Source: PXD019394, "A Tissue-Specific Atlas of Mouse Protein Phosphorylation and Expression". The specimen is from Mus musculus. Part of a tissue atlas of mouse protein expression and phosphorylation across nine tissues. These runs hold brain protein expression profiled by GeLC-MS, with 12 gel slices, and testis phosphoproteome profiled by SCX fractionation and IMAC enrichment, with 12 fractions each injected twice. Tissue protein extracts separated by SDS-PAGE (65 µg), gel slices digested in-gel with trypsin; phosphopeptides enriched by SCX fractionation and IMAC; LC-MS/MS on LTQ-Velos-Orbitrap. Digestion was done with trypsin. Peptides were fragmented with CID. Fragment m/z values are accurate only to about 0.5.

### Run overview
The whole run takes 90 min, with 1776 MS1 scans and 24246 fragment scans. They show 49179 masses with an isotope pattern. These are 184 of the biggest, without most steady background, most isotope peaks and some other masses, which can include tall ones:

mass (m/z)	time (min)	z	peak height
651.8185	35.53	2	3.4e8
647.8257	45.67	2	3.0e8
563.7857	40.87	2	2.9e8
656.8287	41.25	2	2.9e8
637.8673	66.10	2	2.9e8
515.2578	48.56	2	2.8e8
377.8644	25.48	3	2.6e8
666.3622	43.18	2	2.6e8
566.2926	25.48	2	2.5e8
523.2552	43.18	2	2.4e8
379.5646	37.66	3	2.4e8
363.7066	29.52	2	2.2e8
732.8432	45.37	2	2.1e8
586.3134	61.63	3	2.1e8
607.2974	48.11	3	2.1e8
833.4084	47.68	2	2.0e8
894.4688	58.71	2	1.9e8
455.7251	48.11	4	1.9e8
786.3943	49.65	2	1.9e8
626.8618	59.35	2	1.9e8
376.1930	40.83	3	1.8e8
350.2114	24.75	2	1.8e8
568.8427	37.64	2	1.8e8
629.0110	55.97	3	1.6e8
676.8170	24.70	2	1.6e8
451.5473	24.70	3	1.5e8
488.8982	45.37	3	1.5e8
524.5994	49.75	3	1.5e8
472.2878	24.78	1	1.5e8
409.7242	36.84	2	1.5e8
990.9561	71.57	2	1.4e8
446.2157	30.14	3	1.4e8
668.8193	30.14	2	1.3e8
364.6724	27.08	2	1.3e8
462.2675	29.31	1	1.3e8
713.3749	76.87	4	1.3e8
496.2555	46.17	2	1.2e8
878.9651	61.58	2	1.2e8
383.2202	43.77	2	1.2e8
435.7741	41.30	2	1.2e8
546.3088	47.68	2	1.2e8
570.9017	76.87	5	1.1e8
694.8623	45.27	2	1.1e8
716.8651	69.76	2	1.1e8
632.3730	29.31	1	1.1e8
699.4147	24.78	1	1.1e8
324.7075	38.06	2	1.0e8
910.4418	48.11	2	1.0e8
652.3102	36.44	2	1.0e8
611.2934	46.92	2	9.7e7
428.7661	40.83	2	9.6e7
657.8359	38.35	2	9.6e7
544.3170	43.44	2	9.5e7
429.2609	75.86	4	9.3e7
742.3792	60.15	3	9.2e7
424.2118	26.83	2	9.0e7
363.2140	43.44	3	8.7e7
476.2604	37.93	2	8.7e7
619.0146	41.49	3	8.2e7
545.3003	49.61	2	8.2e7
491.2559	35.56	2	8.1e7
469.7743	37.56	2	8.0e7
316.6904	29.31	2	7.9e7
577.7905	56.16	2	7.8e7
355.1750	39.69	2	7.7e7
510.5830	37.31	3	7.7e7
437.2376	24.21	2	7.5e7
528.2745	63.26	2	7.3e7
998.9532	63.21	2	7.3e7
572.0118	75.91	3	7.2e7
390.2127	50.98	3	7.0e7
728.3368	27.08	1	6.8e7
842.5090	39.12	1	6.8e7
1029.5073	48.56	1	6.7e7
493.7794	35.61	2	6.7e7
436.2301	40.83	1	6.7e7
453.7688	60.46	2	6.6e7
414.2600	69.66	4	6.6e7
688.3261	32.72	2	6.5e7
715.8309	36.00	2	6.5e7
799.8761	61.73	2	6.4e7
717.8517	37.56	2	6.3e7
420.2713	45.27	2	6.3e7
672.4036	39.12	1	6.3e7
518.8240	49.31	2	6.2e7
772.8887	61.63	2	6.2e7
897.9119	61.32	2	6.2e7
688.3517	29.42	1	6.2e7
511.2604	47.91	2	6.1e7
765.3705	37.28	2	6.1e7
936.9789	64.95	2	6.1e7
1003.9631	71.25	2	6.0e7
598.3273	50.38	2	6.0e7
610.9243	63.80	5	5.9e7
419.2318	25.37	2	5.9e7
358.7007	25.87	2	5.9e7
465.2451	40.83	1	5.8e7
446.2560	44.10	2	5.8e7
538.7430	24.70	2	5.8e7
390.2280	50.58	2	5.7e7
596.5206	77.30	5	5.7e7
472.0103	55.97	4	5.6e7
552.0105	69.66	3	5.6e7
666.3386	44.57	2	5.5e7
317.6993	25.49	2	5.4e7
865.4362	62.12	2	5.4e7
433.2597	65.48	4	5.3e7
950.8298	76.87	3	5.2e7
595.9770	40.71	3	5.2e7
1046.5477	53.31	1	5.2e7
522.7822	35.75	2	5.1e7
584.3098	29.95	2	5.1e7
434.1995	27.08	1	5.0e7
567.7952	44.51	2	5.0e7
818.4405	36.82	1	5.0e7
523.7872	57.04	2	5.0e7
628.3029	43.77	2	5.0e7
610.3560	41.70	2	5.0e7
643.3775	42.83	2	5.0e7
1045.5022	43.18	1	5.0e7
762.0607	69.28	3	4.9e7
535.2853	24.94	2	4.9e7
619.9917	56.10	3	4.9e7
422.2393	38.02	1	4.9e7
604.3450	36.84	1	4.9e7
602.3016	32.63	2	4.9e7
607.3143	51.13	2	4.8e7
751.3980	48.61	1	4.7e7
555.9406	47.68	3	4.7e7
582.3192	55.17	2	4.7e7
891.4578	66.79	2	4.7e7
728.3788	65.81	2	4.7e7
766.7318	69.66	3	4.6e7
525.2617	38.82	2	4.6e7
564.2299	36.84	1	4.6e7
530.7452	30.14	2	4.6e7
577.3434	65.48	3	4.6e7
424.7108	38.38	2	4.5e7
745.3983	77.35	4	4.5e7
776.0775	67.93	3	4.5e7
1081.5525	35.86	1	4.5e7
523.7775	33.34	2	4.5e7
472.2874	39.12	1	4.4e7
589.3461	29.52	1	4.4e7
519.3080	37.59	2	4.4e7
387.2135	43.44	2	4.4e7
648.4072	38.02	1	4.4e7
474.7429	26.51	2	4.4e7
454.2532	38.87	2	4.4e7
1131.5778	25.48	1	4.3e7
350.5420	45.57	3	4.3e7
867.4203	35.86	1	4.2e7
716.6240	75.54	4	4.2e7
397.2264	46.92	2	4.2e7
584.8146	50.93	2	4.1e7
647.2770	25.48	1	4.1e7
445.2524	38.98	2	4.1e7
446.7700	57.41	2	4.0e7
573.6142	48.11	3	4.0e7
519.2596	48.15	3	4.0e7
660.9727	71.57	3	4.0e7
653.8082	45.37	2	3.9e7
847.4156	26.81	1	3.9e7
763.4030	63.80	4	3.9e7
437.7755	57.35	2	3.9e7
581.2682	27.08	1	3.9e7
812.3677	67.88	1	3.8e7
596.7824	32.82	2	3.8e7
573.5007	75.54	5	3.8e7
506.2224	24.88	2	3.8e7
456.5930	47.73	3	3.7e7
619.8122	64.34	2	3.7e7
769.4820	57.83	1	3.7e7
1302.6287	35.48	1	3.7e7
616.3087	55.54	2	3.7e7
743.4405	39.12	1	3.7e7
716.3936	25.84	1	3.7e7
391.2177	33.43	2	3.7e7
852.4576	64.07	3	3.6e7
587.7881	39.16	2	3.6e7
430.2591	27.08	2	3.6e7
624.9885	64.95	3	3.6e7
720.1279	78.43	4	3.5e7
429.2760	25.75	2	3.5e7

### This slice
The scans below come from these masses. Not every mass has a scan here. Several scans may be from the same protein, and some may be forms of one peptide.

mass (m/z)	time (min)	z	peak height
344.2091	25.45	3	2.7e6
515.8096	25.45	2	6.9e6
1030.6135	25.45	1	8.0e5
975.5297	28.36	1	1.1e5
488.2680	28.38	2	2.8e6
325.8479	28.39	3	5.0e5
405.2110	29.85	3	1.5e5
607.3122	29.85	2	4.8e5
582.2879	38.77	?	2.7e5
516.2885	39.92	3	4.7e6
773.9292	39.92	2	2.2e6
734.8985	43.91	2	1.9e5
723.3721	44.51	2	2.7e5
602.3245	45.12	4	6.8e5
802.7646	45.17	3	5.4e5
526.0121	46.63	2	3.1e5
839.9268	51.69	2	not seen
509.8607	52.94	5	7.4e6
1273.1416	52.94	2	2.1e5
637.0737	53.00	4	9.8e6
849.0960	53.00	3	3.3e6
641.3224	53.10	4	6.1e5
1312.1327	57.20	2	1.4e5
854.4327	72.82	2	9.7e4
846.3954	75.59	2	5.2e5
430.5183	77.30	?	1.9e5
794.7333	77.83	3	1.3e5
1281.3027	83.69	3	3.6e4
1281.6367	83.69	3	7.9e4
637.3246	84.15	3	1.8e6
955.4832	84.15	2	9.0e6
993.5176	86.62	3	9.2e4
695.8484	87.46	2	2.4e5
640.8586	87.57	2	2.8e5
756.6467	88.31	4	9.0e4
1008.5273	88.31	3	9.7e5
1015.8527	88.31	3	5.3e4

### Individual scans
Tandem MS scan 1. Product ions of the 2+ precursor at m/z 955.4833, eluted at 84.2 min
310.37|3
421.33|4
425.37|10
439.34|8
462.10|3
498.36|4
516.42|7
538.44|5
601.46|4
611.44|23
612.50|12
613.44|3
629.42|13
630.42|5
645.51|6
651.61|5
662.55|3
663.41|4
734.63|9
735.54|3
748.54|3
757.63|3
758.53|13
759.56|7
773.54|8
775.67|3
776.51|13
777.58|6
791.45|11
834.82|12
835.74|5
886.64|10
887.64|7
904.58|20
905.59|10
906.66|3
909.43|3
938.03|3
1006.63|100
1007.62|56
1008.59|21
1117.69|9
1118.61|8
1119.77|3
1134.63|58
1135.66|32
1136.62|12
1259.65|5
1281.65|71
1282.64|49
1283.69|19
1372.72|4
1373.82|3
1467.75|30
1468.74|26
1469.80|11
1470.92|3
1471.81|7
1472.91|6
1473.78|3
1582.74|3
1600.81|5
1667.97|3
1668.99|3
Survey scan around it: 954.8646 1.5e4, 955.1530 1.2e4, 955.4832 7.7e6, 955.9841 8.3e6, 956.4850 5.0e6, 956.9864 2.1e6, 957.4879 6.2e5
Potential peptides: {"EISLWFQPEELVEYK": "secure"}
Source protein: Nucleoside diphosphate kinase A (Nme1, P15532)
Explained peaks: y8 = 1006.63 | y10 = 1281.65 | y9 = 1134.63 | y8 iso1 = 1007.62 | y10 iso1 = 1282.64 | y9 iso1 = 1135.66 | y11 = 1467.75 | y11 iso1 = 1468.74 | b5-H2O = 611.44 | b7 = 904.58 | b6 = 776.51 | b6-H2O = 758.53 | b5 = 629.42 | b5-H2O iso1 = 612.50 | y13^2 = 834.82 | b7 iso1 = 905.59 | b4-H2O = 425.37 | b7-H2O = 886.64 | y11^2 = 734.63 | y9-NH3 = 1117.69 | y3 = 439.34 | y9-NH3 iso1 = 1118.61 | b12 = 1471.81 | b6-H2O iso1 = 759.56 | b12 iso1 = 1472.91 | b6 iso1 = 777.58 | b5 iso1 = 630.42 | b13 = 1600.81 | y5 = 651.61 | y4 = 538.44 | b10 = 1259.65 | y3-H2O = 421.33 | a5 = 601.46 | b11 = 1372.72 | y13 = 1667.97 | b11 iso1 = 1373.82 | y7 = 909.43 | y13 iso1 = 1668.99 | a6 = 748.54 | y2 = 310.37

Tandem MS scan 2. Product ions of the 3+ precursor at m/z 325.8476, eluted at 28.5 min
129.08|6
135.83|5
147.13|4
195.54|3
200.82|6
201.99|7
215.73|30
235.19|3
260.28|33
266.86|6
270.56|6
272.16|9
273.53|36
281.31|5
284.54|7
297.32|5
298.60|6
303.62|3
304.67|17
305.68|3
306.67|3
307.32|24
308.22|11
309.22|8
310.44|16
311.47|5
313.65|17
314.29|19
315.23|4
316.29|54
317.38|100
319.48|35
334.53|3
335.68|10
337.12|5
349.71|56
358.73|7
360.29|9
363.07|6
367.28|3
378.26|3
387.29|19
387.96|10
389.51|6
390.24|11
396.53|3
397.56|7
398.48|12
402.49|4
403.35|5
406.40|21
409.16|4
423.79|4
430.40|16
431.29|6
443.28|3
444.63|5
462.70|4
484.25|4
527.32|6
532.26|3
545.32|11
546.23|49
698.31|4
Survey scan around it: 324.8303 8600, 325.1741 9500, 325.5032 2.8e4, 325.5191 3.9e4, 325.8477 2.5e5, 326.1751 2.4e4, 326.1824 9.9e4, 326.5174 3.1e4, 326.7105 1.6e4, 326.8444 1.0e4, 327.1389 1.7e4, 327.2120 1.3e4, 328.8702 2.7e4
Potential peptides: {"KC(cam)AADLGLK": "secure"}
Source protein: Adenosine 5'-monophosphoramidase HINT1 (Hint1, P70349)
Explained peaks: y3 = 317.38 | b7-H2O^2 = 349.71 | b5 = 546.23 | y5^2 or b5^2 = 273.53 | y2 = 260.28 | y4^2 = 215.73 | b8-H2O^2 = 406.40 | y4 = 430.40 | y5 = 545.32 | b2-NH3 = 272.16 | b3 = 360.29 | y1 = 147.13

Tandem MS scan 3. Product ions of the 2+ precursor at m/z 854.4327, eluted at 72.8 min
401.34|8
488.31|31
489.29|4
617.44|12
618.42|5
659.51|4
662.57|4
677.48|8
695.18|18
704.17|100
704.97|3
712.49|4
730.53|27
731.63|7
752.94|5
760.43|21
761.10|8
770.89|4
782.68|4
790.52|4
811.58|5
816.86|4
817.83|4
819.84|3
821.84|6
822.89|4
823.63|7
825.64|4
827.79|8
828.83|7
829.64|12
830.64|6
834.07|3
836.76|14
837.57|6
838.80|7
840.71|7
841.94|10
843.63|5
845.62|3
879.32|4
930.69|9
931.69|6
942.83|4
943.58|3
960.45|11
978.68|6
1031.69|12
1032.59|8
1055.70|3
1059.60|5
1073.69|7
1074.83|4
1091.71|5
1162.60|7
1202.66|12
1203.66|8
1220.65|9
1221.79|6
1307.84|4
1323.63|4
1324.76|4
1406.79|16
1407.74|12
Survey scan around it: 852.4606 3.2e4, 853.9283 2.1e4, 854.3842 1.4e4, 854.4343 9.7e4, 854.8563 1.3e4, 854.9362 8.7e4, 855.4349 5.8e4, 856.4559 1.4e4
Potential peptides: {"STLPFMTTVLESPER": "secure"}
Source protein: Pancreatic progenitor cell differentiation and proliferation factor (Ppdpf, Q9CR37)
Explained peaks: y12^2 = 704.17 | y4 = 488.31 | y6 = 730.53 | b7-H2O or y13^2 = 760.43 | y12-H2O^2 = 695.18 | y12 = 1406.79 | y5 = 617.44 | y12 iso1 = 1407.74 | y9 = 1031.69 | b11-H2O = 1202.66 | y7 = 829.64 | b11 = 1220.65 | y8 = 930.69 | b6 = 677.48 | y3 = 401.34 | b11-H2O iso1 = 1203.66 | y9 iso1 = 1032.59 | y6 iso1 = 731.63 | b10-H2O = 1073.69 | y7 iso1 = 830.64 | b9 = 978.68 | b11 iso1 = 1221.79 | y8 iso1 = 931.69 | b10 = 1091.71 | y7-H2O = 811.58 | y5 iso1 = 618.42 | y4 iso1 = 489.29 | b6-H2O = 659.51 | b10-H2O iso1 = 1074.83 | y6-H2O = 712.49 | b12 = 1307.84 | precursor-H2O^2 = 845.62

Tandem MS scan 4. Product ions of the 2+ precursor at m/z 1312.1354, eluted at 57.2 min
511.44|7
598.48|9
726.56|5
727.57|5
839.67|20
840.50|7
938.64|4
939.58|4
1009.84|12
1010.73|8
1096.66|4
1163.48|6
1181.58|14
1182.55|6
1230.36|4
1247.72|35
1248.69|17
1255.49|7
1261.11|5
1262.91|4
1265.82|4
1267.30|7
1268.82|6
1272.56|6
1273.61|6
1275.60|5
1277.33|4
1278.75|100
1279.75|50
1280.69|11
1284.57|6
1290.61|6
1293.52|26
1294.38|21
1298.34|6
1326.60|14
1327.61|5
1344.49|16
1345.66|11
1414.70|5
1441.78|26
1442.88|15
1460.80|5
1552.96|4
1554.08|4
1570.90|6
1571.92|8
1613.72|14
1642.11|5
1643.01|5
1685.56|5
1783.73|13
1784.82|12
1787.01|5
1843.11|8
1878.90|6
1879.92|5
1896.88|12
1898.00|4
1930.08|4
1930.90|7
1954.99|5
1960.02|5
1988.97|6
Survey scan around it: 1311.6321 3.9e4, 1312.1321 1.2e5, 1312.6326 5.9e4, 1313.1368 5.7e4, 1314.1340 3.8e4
Potential peptides: {"LGSSSSSSSGGSAEYPGDAVLQSPGLPK isolated at M+1": "favoured", "LGSSSSSSSGGSAEYPGDAVLQ(deam)SPGLPK": "outside chance"}
The extra dalton could be deamidation or an isotope peak.
Source protein: Pancreatic progenitor cell differentiation and proliferation factor (Ppdpf, Q9CR37)
Explained peaks, taking the likeliest candidate: y13 = 1278.75 | y13 iso1 = 1279.75 | y14 or b16 = 1441.78 | y8 = 839.67 | b15 = 1344.49 | b18 = 1613.72 | b14 or y12 = 1181.58 | b15-H2O = 1326.60 | b20 = 1783.73 | y10 = 1009.84 | b20 iso1 = 1784.82 | b21 = 1896.88 | b15 iso1 = 1345.66 | y6 = 598.48 | y19 = 1843.11 | y15 iso1 = 1571.92 | y10 iso1 = 1010.73 | y5 = 511.44 | y8 iso1 = 840.50 | y15 = 1570.90 | b14-H2O = 1163.48 | b21-H2O = 1878.90 | y16 = 1642.11 | y16 iso1 = 1643.01 | b15-H2O iso1 = 1327.61 | y7 = 726.56 | b21-H2O iso1 = 1879.92 | b21 iso1 = 1898.00 | y15-H2O = 1552.96 | y20 = 1930.08 | y9 = 938.64

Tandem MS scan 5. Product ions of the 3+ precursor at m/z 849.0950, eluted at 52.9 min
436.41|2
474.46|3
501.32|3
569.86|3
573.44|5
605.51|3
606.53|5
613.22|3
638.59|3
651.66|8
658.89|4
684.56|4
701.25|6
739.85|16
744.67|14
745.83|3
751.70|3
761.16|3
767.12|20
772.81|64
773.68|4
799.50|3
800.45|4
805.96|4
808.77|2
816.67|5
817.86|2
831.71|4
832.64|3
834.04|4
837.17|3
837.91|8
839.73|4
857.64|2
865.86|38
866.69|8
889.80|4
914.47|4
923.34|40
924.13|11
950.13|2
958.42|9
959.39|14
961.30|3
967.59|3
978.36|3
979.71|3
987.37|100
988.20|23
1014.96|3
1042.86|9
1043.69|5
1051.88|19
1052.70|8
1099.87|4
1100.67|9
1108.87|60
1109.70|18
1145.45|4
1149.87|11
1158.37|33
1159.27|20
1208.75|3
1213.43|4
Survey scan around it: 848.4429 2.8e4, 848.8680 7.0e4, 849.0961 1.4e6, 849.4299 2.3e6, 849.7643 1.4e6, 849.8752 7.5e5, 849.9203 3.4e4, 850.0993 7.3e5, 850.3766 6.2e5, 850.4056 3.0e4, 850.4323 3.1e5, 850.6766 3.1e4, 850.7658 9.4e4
Potential peptides: {"MVVNEGADGGQSVYHIHLHVLGGR": "secure"}
Source protein: Adenosine 5'-monophosphoramidase HINT1 (Hint1, P70349)
Explained peaks: y19^2 = 987.37 | b15^2 = 772.81 | y21^2 = 1108.87 | y17^2 = 923.34 | y16^2 = 865.86 | y22^2 = 1158.37 | y20^2 = 1051.88 | y13^2 = 744.67 | y20-H2O^2 or y20-NH3^2 = 1042.86 | y18^2 = 958.42 | b12 = 1145.45 | b6-NH3 = 613.22 | y15^2 = 837.17

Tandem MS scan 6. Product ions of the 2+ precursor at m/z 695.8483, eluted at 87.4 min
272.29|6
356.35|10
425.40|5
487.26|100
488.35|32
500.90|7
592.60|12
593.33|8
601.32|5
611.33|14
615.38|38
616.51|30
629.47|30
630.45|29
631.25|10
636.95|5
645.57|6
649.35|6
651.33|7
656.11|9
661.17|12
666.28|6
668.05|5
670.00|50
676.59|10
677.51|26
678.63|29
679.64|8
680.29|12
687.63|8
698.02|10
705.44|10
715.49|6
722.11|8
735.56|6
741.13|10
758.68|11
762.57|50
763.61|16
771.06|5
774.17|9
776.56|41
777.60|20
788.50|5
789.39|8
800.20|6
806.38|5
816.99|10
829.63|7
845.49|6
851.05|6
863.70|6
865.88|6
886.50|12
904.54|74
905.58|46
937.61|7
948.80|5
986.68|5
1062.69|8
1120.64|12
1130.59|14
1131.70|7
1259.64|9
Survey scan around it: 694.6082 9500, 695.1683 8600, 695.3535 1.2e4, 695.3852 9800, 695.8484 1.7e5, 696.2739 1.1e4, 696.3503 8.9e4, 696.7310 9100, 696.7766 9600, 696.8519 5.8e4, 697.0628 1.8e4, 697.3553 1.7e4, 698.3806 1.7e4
Relative to scan 1, the neutral mass is about 519.27 Da lighter. The peaks in common include that scan's b5, b6, b7 and b10. Shifted by that mass: that scan's y8 to 487.26 (y4 here), y9 to 615.38 (y5 here), y10 to 762.57 (y6 here).
Potential peptides: {"EISLWFQPEEL": "secure"}
Source protein: Nucleoside diphosphate kinase A (Nme1, P15532)
Explained peaks: y4 = 487.26 | b7 = 904.54 | y6 = 762.57 | b7 iso1 = 905.58 | b6 = 776.56 | y5 = 615.38 | y4 iso1 = 488.35 | b5 = 629.47 | b6 iso1 = 777.60 | y6 iso1 = 763.61 | b9 = 1130.59 | b5-H2O = 611.33 | b7-H2O = 886.50 | b10 = 1259.64 | a5 = 601.32 | b4-H2O = 425.40

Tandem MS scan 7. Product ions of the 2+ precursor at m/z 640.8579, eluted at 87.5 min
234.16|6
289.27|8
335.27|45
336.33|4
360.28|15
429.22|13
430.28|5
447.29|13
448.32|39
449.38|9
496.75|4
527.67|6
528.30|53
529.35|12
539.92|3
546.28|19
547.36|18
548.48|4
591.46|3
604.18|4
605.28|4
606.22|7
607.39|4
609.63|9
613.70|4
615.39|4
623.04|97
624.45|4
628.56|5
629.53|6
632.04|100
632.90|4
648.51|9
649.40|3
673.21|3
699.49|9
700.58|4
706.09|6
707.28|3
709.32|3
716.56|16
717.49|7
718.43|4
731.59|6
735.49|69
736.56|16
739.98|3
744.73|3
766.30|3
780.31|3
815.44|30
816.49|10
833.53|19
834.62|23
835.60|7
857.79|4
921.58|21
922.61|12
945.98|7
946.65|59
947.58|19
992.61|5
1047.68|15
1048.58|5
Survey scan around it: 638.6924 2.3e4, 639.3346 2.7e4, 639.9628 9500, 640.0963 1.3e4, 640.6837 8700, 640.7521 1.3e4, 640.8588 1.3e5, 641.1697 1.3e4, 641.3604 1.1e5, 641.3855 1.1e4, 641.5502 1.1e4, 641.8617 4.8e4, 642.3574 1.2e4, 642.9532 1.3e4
Potential peptides: unassigned

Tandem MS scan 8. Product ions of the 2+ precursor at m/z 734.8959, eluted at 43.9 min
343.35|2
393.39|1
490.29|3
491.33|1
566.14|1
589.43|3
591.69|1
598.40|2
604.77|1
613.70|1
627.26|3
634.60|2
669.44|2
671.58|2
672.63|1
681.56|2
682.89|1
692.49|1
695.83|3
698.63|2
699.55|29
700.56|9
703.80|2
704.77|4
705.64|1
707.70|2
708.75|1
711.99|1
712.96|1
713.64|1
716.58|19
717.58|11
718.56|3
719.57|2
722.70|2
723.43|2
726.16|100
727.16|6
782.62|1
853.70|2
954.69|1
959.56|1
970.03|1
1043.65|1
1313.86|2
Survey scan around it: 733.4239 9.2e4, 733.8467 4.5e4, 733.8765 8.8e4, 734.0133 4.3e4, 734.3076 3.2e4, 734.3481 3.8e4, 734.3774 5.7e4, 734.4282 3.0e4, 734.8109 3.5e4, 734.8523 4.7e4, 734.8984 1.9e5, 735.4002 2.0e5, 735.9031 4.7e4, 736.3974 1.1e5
Potential peptides: {"IRRGDAMAYFLR": "uncertain"}
Source protein: LRP2-binding protein (Lrp2bp, Q9D4C6), if the peptide is right
Explained peaks: precursor-H2O^2 = 726.16

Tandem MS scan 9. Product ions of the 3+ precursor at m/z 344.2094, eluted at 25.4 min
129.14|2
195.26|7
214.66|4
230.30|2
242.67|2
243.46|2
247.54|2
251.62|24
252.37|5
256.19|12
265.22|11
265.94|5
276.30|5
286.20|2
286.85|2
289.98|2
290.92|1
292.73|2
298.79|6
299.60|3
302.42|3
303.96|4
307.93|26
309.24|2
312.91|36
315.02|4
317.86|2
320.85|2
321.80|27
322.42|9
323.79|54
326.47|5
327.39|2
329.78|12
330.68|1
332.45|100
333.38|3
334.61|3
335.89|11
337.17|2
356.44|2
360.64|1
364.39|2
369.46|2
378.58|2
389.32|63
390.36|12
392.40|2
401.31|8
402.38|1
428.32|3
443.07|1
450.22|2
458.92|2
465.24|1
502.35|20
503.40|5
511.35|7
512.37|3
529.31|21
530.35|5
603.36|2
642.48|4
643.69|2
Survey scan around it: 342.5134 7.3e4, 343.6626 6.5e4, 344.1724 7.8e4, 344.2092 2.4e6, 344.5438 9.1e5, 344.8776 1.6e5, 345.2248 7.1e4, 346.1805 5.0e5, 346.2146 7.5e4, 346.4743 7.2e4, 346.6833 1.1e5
Potential peptides: {"TKPTTIIEK": "secure"}
Source protein: Fatty acid-binding protein, heart (Fabp3, P11404)
Explained peaks: y3 = 389.32 | b6-H2O^2 = 312.91 | b6^2 = 321.80 | y4^2 = 251.62 | b5 = 529.31 | y4 = 502.35 | y3 iso1 = 390.36 | b5-H2O^2 = 256.19 | b5^2 = 265.22 | y7^2 = 401.31 | y2 = 276.30 | b5 iso1 = 530.35 | y4 iso1 = 503.40 | b6 = 642.48 | b4^2 = 214.66 | y5^2 = 302.42 | b4 = 428.32

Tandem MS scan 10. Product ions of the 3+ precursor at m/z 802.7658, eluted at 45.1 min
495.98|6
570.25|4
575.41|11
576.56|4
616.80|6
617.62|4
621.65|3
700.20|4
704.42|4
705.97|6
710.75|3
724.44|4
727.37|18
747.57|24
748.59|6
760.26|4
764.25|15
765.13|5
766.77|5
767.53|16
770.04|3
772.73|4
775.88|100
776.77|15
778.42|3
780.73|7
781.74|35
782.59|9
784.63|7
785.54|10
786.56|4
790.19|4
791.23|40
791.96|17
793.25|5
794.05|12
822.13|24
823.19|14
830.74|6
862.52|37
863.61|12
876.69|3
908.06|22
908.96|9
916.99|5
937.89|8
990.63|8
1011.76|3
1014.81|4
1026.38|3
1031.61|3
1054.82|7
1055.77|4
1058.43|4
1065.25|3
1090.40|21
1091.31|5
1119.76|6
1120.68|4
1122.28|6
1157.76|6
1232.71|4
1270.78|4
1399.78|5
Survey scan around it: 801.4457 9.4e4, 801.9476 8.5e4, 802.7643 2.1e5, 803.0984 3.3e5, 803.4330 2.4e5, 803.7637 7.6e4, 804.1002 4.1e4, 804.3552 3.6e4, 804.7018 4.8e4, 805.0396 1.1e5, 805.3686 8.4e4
Potential peptides: {"QVASM(ox)TKPTTIIEKN(deam)GDTITIK": "probable"}
Source protein: Fatty acid-binding protein, heart (Fabp3, P11404)
Explained peaks: y8 = 862.52 | y7 = 747.57 | y20^2 = 1090.40 | y20^3 = 727.37 | b14-H2O^2 = 764.25 | y8 iso1 = 863.61 | y5 = 575.41 | y17^2 = 937.89 | y9 = 990.63 | y19^2 = 1054.82 | y10 = 1119.76 | y7 iso1 = 748.59 | b15^2 = 830.74 | y11 = 1232.71 | y5 iso1 = 576.56 | y10 iso1 = 1120.68

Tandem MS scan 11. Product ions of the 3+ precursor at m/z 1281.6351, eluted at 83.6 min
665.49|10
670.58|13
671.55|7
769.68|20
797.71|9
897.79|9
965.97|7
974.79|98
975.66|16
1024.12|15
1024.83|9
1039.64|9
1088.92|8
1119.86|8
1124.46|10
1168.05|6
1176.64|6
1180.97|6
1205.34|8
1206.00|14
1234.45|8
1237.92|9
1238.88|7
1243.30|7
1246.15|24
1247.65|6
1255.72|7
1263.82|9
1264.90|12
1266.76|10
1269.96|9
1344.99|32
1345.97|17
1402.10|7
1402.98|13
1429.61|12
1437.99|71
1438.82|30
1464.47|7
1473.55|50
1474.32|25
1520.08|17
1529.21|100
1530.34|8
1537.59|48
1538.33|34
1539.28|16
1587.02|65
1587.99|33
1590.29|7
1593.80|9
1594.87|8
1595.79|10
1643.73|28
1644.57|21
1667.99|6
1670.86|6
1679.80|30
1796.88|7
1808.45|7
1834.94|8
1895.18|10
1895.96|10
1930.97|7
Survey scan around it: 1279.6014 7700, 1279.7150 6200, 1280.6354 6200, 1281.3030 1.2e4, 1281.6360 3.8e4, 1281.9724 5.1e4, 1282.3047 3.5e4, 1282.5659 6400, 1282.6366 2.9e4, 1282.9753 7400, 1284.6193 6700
Potential peptides: {"VEWAALVQAADTLN(deam)LAEVPKEPTEGYEHDETFLR": "outside chance"}
Source protein: Multifunctional methyltransferase subunit TRM112-like protein (Trmt112, Q9DCG9), if the peptide is right
Explained peaks: y16^2 = 974.79 | y25^2 = 1437.99 | y28^2 = 1587.02 | y26^2 = 1473.55 | y27^2 = 1537.59 | y23^2 = 1344.99 | y30^2 = 1679.80 | y29^2 = 1643.73 | y17^2 = 1024.12 | b6 = 670.58 | y24^2 = 1402.98 | y10 = 1266.76 | y5 = 665.49 | y19^2 = 1124.46 | y21^2 = 1237.92 | y13 = 1593.80 | b10 = 1039.64 | b33^2 = 1834.94 | y18^2 = 1088.92 | y13 iso1 = 1594.87 | b17 = 1796.88 | b12 = 1255.72 | b6 iso1 = 671.55 | y16-NH3 = 1930.97 | y20^2 = 1180.97 | b16 = 1667.99

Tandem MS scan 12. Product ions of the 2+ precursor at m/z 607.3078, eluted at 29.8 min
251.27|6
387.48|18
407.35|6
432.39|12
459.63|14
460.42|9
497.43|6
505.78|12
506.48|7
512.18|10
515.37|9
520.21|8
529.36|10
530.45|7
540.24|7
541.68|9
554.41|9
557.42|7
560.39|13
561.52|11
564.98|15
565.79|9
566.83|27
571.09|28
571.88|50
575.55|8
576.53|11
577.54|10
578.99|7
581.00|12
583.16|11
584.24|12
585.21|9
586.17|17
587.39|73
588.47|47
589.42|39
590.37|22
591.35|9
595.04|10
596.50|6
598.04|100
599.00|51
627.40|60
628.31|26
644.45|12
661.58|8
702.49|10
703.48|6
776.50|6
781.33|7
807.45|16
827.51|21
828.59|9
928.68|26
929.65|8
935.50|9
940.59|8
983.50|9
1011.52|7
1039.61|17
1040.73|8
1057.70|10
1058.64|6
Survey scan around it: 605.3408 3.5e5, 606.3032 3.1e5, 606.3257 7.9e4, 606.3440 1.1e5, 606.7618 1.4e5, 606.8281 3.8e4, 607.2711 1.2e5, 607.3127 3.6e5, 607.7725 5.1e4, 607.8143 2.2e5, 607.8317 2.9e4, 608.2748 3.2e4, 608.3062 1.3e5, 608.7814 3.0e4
Potential peptides: {"REPEDAELVR": "probable"}
Source protein: A-kinase anchor protein 7 isoform alpha (Akap7, O55074)
Explained peaks: precursor-H2O^2 = 598.04 | y5 = 587.39 | b5 = 627.40 | b5 iso1 = 628.31 | y8 = 928.68 | b7 = 827.51 | y3 = 387.48 | b9 = 1039.61 | b4 = 512.18 | y9^2 = 529.36 | y9 = 1057.70 | y6 = 702.49 | b7 iso1 = 828.59 | b9 iso1 = 1040.73 | b8 = 940.59 | y8 iso1 = 929.65 | a9 = 1011.52 | y7-H2O^2 = 407.35 | y9 iso1 = 1058.64

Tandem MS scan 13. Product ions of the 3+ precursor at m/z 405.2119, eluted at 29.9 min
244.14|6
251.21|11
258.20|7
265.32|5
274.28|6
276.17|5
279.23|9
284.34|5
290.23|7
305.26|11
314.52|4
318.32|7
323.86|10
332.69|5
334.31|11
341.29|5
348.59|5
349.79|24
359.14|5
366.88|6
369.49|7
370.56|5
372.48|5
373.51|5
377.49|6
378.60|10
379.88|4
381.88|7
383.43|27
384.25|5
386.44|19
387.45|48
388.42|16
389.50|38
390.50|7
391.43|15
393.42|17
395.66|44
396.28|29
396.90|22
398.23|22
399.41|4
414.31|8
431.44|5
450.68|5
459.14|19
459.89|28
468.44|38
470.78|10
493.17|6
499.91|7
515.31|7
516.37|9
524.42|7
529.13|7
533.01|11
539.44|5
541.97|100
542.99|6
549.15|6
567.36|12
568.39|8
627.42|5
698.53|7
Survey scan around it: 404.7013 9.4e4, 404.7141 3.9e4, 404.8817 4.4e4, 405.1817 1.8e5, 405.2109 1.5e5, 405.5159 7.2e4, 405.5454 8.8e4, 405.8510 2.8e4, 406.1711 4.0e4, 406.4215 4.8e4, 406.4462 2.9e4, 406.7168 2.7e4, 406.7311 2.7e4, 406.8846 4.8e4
Potential peptides: {"REPEDAELVR": "favoured"}
Source protein: A-kinase anchor protein 7 isoform alpha (Akap7, O55074), if the peptide is right
Explained peaks: y3 = 387.45 | b3 = 383.43 | b6^2 = 349.79 | y3 iso1 = 388.42 | b8^2 = 470.78 | y4 = 516.37 | b7^2 = 414.31 | b6 = 698.53 | y2 = 274.28 | b3 iso1 = 384.25 | b5 = 627.42

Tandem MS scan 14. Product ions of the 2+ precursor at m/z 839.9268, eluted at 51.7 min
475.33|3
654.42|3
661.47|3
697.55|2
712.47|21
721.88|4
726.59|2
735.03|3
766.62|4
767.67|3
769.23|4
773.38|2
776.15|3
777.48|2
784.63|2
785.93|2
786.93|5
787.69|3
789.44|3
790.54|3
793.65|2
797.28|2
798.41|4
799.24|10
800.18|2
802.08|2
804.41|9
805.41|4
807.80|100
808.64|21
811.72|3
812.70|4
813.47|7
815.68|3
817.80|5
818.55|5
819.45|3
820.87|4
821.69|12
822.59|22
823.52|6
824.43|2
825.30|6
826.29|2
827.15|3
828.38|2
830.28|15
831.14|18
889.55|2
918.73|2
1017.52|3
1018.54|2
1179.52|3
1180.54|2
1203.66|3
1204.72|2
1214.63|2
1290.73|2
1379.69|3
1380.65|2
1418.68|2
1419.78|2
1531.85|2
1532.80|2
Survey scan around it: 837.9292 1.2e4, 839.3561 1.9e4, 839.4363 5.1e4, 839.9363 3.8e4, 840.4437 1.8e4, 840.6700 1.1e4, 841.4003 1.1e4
Potential peptides: {"KGISLNM(ox)EQWSQLK isolated at M+1": "uncertain", "KGISLNM(ox)EQ(deam)WSQLK": "outside chance", "KGISLN(deam)M(ox)EQWSQLK": "outside chance", "KGISLNM(ox)EQWSQ(deam)LK": "outside chance"}
Source protein: Activated RNA polymerase II transcriptional coactivator p15 (Sub1, P11031)
Explained peaks, taking the likeliest candidate: precursor-H2O^2 = 830.28 | y4 = 475.33 | b9 = 1017.52 | y6 = 789.44 | y5 = 661.47 | y9 = 1179.52 | y11 = 1379.69 | b10 = 1203.66 | y11 iso1 = 1380.65 | b12 = 1418.68 | b11 = 1290.73 | b10 iso1 = 1204.72 | y9 iso1 = 1180.54 | b12 iso1 = 1419.78 | b9 iso1 = 1018.54

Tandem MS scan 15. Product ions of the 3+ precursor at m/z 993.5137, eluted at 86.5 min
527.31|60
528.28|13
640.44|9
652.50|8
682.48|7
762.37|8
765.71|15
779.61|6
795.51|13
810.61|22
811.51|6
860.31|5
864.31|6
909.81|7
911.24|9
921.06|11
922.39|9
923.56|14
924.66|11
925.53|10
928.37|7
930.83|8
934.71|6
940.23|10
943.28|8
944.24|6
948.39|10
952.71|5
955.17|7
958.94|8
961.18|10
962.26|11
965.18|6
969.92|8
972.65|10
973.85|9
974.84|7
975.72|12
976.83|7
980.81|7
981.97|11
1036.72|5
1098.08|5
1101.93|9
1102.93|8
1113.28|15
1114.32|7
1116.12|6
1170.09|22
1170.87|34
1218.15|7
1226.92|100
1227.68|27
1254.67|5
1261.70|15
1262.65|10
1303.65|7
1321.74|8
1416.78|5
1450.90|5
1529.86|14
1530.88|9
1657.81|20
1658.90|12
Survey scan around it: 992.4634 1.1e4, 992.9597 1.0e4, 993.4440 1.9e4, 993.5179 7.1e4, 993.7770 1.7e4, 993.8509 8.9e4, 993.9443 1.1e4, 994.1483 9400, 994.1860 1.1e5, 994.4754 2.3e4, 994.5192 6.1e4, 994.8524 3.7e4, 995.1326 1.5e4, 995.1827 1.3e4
Potential peptides: {"QEYVELGDQQLLLQPGDEVAIIPPISGG": "probable"}
Source protein: Molybdopterin synthase sulfur carrier subunit (Mocs2, Q9Z224)
Explained peaks: b22^2 = 1226.92 | y6 = 527.31 | b21^2 = 1170.09 | b14 = 1657.81 | y10 = 923.56 | b13 = 1529.86 | y6 iso1 = 528.28 | b14 iso1 = 1658.90 | b13 iso1 = 1530.88 | y7 = 640.44 | b6 = 762.37 | b11^2 or y14-H2O^2 = 652.50 | y14 = 1321.74 | b17-H2O^2 = 955.17 | b11 = 1303.65 | b12 = 1416.78

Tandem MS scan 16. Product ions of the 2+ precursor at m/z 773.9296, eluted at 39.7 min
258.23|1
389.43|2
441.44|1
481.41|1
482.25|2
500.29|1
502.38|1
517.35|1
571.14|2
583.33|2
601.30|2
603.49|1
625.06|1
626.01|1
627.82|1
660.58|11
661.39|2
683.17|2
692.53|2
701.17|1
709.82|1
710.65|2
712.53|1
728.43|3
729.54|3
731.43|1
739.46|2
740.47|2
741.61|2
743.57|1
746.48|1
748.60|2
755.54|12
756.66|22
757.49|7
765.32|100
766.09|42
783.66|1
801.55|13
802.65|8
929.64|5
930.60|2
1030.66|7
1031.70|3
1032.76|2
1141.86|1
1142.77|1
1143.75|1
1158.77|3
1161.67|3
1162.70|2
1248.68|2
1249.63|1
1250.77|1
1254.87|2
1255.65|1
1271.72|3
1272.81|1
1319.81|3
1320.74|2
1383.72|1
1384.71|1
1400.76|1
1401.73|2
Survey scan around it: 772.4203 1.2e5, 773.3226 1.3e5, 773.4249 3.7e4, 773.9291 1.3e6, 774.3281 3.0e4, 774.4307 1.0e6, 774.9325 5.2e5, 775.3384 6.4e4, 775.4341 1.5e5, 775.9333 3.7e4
Potential peptides: {"QVASMTKPTTIIEK": "secure"}
Source protein: Fatty acid-binding protein, heart (Fabp3, P11404)
Explained peaks: precursor-H2O^2 = 765.32 | y7 = 801.55 | y12^2 = 660.58 | y7 iso1 = 802.65 | y9 = 1030.66 | y8 = 929.64 | b7-H2O = 728.43 | y9 iso1 = 1031.70 | y10 = 1161.67 | b11 = 1158.77 | y12 = 1319.81 | b12 = 1271.72 | y8 iso1 = 930.60 | y11 = 1248.68 | y12 iso1 = 1320.74 | b6-NH3 = 601.30 | y13-NH3 = 1401.73 | y3 = 389.43 | y10 iso1 = 1162.70 | y11 iso1 = 1249.63 | b12 iso1 = 1272.81

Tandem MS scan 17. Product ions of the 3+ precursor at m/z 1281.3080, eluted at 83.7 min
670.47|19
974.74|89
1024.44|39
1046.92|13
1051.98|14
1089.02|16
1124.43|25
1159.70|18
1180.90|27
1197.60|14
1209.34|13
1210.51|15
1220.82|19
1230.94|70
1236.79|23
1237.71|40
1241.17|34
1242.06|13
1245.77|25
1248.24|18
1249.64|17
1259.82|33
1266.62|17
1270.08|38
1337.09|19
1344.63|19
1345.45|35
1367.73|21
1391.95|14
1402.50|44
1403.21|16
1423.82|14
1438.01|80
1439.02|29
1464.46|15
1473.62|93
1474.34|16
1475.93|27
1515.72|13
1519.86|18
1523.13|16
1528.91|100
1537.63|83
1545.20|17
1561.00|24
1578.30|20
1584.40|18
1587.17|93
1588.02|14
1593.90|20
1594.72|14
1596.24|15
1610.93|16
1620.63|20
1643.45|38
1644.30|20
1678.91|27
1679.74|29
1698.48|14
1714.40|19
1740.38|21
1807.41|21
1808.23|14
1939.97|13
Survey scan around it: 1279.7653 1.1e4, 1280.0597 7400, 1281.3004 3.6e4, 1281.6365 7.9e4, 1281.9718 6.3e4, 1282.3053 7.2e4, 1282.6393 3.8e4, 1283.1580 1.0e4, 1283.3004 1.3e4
Potential peptides: {"VEWAALVQAADTLNLAEVPKEPTEGYEHDETFLR": "secure"}
Source protein: Multifunctional methyltransferase subunit TRM112-like protein (Trmt112, Q9DCG9)
Explained peaks: y26^2 = 1473.62 | y28^2 = 1587.17 | y16^2 = 974.74 | y27^2 = 1537.63 | y25^2 = 1438.01 | y24^2 = 1402.50 | y21^2 = 1237.71 | y17^2 = 1024.44 | y29^2 = 1643.45 | y20^2 = 1180.90 | y30^2 = 1678.91 | y19^2 = 1124.43 | y32^2 = 1807.41 | y13 = 1593.90 | y31^2 = 1714.40 | y23^2 = 1344.63 | b6 = 670.47 | y10-NH3 = 1249.64 | y10 = 1266.62 | y13 iso1 = 1594.72 | y9 = 1209.34

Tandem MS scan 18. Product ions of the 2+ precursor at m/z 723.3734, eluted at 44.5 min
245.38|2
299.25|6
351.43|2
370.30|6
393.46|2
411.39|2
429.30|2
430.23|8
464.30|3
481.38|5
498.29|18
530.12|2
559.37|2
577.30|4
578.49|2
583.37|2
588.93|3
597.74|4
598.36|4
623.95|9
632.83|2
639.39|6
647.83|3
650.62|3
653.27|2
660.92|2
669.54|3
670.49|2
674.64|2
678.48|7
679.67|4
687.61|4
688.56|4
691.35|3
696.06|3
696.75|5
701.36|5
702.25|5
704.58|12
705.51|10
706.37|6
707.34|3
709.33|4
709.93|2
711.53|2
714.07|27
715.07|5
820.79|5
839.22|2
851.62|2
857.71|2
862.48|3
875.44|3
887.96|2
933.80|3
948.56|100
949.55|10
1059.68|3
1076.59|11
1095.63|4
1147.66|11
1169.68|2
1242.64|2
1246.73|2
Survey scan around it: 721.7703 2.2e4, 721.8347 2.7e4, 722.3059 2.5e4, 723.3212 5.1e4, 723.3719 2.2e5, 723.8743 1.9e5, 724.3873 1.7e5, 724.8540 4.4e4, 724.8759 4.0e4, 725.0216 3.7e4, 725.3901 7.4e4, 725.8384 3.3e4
Potential peptides: {"AQVAQPGGD(cam)TIFGK": "favoured"}
Source protein: Adenosine 5'-monophosphoramidase HINT1 (Hint1, P70349), if the peptide is right
Explained peaks: y9 = 948.56 | b5 = 498.29 | y10 = 1076.59 | y11 = 1147.66 | y9 iso1 = 949.55 | y12^2 = 623.95 | b3 = 299.25 | b4 = 370.30 | b5-NH3 = 481.38 | b11 = 1095.63 | b6-H2O = 577.30 | b8 = 709.33 | y10-NH3 = 1059.68 | b8-H2O = 691.35 | y4 = 464.30 | y12 = 1246.73 | y3 = 351.43 | b12 = 1242.64

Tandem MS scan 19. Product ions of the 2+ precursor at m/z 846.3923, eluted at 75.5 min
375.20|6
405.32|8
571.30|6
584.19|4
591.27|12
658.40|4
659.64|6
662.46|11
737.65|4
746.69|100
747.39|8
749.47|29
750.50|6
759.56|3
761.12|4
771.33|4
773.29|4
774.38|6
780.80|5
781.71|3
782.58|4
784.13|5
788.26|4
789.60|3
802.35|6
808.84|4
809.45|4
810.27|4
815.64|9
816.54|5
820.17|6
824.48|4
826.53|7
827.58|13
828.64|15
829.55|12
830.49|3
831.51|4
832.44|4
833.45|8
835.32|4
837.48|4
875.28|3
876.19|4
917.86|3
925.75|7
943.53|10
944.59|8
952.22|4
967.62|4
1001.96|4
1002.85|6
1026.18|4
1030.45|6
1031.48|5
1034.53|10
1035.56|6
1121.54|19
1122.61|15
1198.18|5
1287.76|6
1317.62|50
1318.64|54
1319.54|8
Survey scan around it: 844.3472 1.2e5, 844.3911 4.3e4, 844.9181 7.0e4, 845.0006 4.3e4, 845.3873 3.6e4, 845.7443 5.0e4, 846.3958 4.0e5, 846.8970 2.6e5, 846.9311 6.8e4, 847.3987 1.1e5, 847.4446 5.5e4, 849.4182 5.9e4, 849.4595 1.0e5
Potential peptides: {"SLC(pam)PVSWVSAWDDR": "probable"}
Source protein: Cytochrome c oxidase subunit 6B1 (Cox6b1, P56391)
Explained peaks: y12^2 = 746.69 | y11 = 1317.62 | y6 = 749.47 | y9 = 1121.54 | y9 iso1 = 1122.61 | y4 = 591.27 | y5 = 662.46 | y8 = 1034.53 | b8 = 943.53 | y3 = 405.32 | b7-H2O = 826.53 | y8 iso1 = 1035.56 | b9 = 1030.45 | b5 = 571.30 | b11 = 1287.76 | y6 iso1 = 750.50 | b3 = 375.20 | b9 iso1 = 1031.48 | b6 = 658.40 | precursor-H2O^2 = 837.48

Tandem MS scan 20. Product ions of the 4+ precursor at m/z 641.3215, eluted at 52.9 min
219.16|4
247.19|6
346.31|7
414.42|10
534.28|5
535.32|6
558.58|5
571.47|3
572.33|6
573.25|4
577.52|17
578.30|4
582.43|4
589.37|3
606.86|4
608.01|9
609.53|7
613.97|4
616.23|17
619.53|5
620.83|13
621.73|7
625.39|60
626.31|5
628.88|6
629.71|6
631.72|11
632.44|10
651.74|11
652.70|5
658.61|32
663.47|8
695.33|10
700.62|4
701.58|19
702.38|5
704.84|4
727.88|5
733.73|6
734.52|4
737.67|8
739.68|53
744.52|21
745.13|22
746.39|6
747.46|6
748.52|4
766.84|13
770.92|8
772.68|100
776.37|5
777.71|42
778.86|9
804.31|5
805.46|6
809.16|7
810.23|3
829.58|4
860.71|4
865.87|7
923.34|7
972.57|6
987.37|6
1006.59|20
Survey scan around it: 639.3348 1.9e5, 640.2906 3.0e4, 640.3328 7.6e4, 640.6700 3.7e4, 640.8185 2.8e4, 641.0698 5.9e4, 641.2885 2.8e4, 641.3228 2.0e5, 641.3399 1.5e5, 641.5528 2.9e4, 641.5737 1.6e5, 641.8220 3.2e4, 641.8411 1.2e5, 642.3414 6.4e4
Potential peptides: {"M(ox)VVNEGADGGQSVYHIHLHVLGGR isolated at M+1": "uncertain", "M(ox)VVNEGADGGQ(deam)SVYHIHLHVLGGR": "outside chance"}
The extra dalton could be deamidation or an isotope peak.
Source protein: Adenosine 5'-monophosphoramidase HINT1 (Hint1, P70349), if the peptide is right
Explained peaks, taking the likeliest candidate: y22^3 = 772.68 | y21^3 = 739.68 | b22^3 = 777.71 | y19^3 = 658.61 | y13^2 = 744.52 | y16^3 = 577.52 | y11^2 = 651.74 | b3 = 346.31 | b2 = 247.19 | a2 = 219.16 | b5 = 589.37

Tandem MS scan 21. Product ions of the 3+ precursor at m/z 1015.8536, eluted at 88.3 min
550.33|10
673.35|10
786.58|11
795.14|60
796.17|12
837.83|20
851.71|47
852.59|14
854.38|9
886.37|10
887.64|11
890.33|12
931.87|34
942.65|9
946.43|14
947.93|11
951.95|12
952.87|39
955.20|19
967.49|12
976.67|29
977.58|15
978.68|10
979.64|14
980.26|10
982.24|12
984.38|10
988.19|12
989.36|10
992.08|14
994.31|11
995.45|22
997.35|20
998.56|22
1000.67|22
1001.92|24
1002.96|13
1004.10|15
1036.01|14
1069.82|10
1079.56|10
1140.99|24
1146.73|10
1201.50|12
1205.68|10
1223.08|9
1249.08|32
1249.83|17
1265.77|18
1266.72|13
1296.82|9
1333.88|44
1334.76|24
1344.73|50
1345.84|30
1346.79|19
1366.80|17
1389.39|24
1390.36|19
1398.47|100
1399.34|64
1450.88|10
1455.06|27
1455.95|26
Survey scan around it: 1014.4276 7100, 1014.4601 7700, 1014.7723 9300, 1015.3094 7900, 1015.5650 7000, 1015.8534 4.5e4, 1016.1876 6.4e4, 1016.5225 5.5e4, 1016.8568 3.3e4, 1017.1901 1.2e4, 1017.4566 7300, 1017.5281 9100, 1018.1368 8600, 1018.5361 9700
Potential peptides: {"HLEGLSEEAIMELNLPTGIPIVYELDK with a sodium ion in place of a proton (+21.982 Da) (unlocalised)": "uncertain"}
Source protein: Phosphoglycerate mutase 1 (Pgam1, Q9DBJ1), if the peptide is right
Explained peaks: y25^2 = 1398.47 | b14^2 = 795.14 | y12 = 1344.73 | b15^2 = 851.71 | y24^2 = 1333.88 | y22^2 = 1249.08 | y12 iso1 = 1345.84 | y8 = 976.67 | y26^2 = 1455.06 | y20^2 or b21^2 = 1140.99 | y8 iso1 = 977.58 | b10 = 1079.56 | y10 = 1146.73 | y17^2 = 984.38 | b5 = 550.33

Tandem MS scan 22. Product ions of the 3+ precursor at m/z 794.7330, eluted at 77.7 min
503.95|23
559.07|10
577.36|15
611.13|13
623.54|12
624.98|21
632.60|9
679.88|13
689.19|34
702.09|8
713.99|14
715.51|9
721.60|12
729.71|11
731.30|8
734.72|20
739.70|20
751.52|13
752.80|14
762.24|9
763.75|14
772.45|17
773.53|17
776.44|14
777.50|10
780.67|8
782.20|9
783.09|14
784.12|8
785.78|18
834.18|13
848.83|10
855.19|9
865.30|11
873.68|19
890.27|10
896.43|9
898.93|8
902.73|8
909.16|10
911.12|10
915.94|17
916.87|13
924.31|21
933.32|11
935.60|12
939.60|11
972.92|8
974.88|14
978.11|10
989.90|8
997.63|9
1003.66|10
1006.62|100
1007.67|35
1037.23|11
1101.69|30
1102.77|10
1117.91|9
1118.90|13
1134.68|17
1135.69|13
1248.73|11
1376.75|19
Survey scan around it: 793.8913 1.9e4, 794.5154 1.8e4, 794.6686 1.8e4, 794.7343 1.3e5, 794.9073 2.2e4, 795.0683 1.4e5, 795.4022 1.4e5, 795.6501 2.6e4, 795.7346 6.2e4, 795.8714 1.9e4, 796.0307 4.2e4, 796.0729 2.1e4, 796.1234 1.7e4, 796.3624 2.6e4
Potential peptides: {"SAEKE(cam)ISLWFQPEELVEYK": "outside chance", "SAE(cam)KEISLWFQPEELVEYK": "outside chance", "(cam)-SAEKEISLWFQPEELVEYK": "outside chance", "SAEK(cam)EISLWFQPEELVEYK": "outside chance"}
Positional isomers that this scan does not fully resolve.
Source protein: Nucleoside diphosphate kinase A (Nme1, P15532), if the peptide is right
Explained peaks, taking the likeliest candidate: y8 = 1006.62 | y8 iso1 = 1007.67 | b11^2 = 689.19 | b9 = 1101.69 | b10^2 = 624.98 | y11^2 = 734.72 | b11 = 1376.75 | y9 = 1134.68 | b18^2 = 1118.90 | y9 iso1 = 1135.69 | b10 = 1248.73 | b17^2 = 1037.23 | b9 iso1 = 1102.77 | b6 = 715.51

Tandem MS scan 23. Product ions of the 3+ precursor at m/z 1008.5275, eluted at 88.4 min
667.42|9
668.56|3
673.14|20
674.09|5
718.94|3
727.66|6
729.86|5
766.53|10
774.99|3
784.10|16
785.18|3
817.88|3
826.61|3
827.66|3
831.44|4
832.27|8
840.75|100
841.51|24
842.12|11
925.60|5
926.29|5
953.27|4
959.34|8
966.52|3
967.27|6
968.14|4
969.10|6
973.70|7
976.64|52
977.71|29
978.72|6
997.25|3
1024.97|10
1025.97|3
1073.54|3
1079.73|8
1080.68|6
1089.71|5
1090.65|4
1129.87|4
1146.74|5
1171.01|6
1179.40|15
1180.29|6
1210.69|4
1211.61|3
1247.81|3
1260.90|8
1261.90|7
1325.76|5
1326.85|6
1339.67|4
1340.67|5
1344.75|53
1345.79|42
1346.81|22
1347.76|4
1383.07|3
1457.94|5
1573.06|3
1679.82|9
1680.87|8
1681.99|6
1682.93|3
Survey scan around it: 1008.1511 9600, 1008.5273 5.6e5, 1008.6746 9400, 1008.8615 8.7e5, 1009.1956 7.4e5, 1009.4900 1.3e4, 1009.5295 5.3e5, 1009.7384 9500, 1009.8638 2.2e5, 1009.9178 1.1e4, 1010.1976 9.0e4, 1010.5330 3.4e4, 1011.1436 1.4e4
Potential peptides: {"HLEGLSEEAIMELNLPTGIPIVYELDK": "secure"}
Source protein: Phosphoglycerate mutase 1 (Pgam1, Q9DBJ1)
Explained peaks: b15^2 = 840.75 | y12 = 1344.75 | y8 = 976.64 | y12 iso1 = 1345.79 | y8 iso1 = 977.71 | y12^2 = 673.14 | b14^2 = 784.10 | b22^2 = 1179.40 | b19^2 = 1024.97 | y6 or b7 = 766.53 | y5 = 667.42 | b15 = 1679.82 | b10 = 1079.73 | b23^2 = 1260.90 | b15 iso1 = 1680.87 | b10 iso1 = 1080.68 | y12-H2O = 1326.85 | y10 = 1146.74 | y9 = 1089.71 | y13 = 1457.94 | b12 = 1339.67 | b11 = 1210.69 | y9 iso1 = 1090.65 | y5 iso1 = 668.56 | y11 = 1247.81 | b9 = 966.52 | b11 iso1 = 1211.61

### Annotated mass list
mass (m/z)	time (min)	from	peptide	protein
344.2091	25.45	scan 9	TKPTTIIEK	Fabp3
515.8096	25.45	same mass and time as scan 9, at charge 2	TKPTTIIEK	Fabp3
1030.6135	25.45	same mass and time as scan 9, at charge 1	TKPTTIIEK	Fabp3
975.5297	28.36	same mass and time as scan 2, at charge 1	KC(cam)AADLGLK	Hint1
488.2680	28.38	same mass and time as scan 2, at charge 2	KC(cam)AADLGLK	Hint1
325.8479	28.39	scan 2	KC(cam)AADLGLK	Hint1
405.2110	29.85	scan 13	REPEDAELVR (uncertain)	Akap7, if the peptide is right
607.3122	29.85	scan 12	REPEDAELVR	Akap7
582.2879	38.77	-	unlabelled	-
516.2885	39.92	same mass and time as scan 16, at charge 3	QVASMTKPTTIIEK	Fabp3
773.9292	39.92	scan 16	QVASMTKPTTIIEK	Fabp3
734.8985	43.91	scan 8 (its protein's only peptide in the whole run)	IRRGDAMAYFLR (uncertain)	Lrp2bp, if the peptide is right (rests on one peptide)
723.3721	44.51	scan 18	AQVAQPGGD(cam)TIFGK (uncertain)	Hint1, if the peptide is right
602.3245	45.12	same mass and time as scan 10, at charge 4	QVASM(ox)TKPTTIIEKN(deam)GDTITIK	Fabp3
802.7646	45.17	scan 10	QVASM(ox)TKPTTIIEKN(deam)GDTITIK	Fabp3
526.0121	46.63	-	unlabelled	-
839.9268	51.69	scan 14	KGISLNM(ox)EQWSQLK isolated at M+1 (modification uncertain)	Sub1
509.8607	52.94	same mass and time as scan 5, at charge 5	MVVNEGADGGQSVYHIHLHVLGGR	Hint1
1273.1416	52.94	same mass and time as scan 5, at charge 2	MVVNEGADGGQSVYHIHLHVLGGR	Hint1
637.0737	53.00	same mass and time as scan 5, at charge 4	MVVNEGADGGQSVYHIHLHVLGGR	Hint1
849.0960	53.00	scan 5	MVVNEGADGGQSVYHIHLHVLGGR	Hint1
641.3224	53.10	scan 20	M(ox)VVNEGADGGQSVYHIHLHVLGGR isolated at M+1 (only a guess)	Hint1, if the peptide is right
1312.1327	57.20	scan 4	LGSSSSSSSGGSAEYPGDAVLQSPGLPK isolated at M+1 (uncertain)	Ppdpf
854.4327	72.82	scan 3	STLPFMTTVLESPER	Ppdpf
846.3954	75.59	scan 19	SLC(pam)PVSWVSAWDDR	Cox6b1
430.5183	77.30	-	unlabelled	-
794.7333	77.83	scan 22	SAEKE(cam)ISLWFQPEELVEYK (only a guess)	Nme1, if the peptide is right
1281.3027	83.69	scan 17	VEWAALVQAADTLNLAEVPKEPTEGYEHDETFLR	Trmt112
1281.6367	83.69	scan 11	VEWAALVQAADTLN(deam)LAEVPKEPTEGYEHDETFLR (only a guess)	Trmt112, if the peptide is right
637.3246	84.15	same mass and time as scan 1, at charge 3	EISLWFQPEELVEYK	Nme1
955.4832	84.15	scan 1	EISLWFQPEELVEYK	Nme1
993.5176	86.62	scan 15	QEYVELGDQQLLLQPGDEVAIIPPISGG	Mocs2
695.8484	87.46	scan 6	EISLWFQPEEL	Nme1
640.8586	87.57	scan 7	unlabelled	-
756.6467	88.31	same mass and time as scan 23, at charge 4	HLEGLSEEAIMELNLPTGIPIVYELDK	Pgam1
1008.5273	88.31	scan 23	HLEGLSEEAIMELNLPTGIPIVYELDK	Pgam1
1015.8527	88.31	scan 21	HLEGLSEEAIMELNLPTGIPIVYELDK plus a sodium ion in place of a proton (+21.982 Da), site not determined (only a guess)	Pgam1, if the peptide is right

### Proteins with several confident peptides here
- Scans 1 and 6: 2 peptides of Nucleoside diphosphate kinase A (Nme1, P15532). These scans cover residues 129-143 of its 152 residues. Scan 22 may belong here too.
- Scans 2 and 5: 2 peptides of Adenosine 5'-monophosphoramidase HINT1 (Hint1, P70349). These scans cover residues 83-91 and 96-119 of its 126 residues. Scans 18 and 20 may belong here too.
- Scans 3 and 4: 2 peptides of Pancreatic progenitor cell differentiation and proliferation factor (Ppdpf, Q9CR37). These scans cover residues 21-48 and 63-77 of its 115 residues.
- Scans 9, 10 and 16: 3 peptides of Fatty acid-binding protein, heart (Fabp3, P11404). These scans cover residues 32-53 of its 133 residues.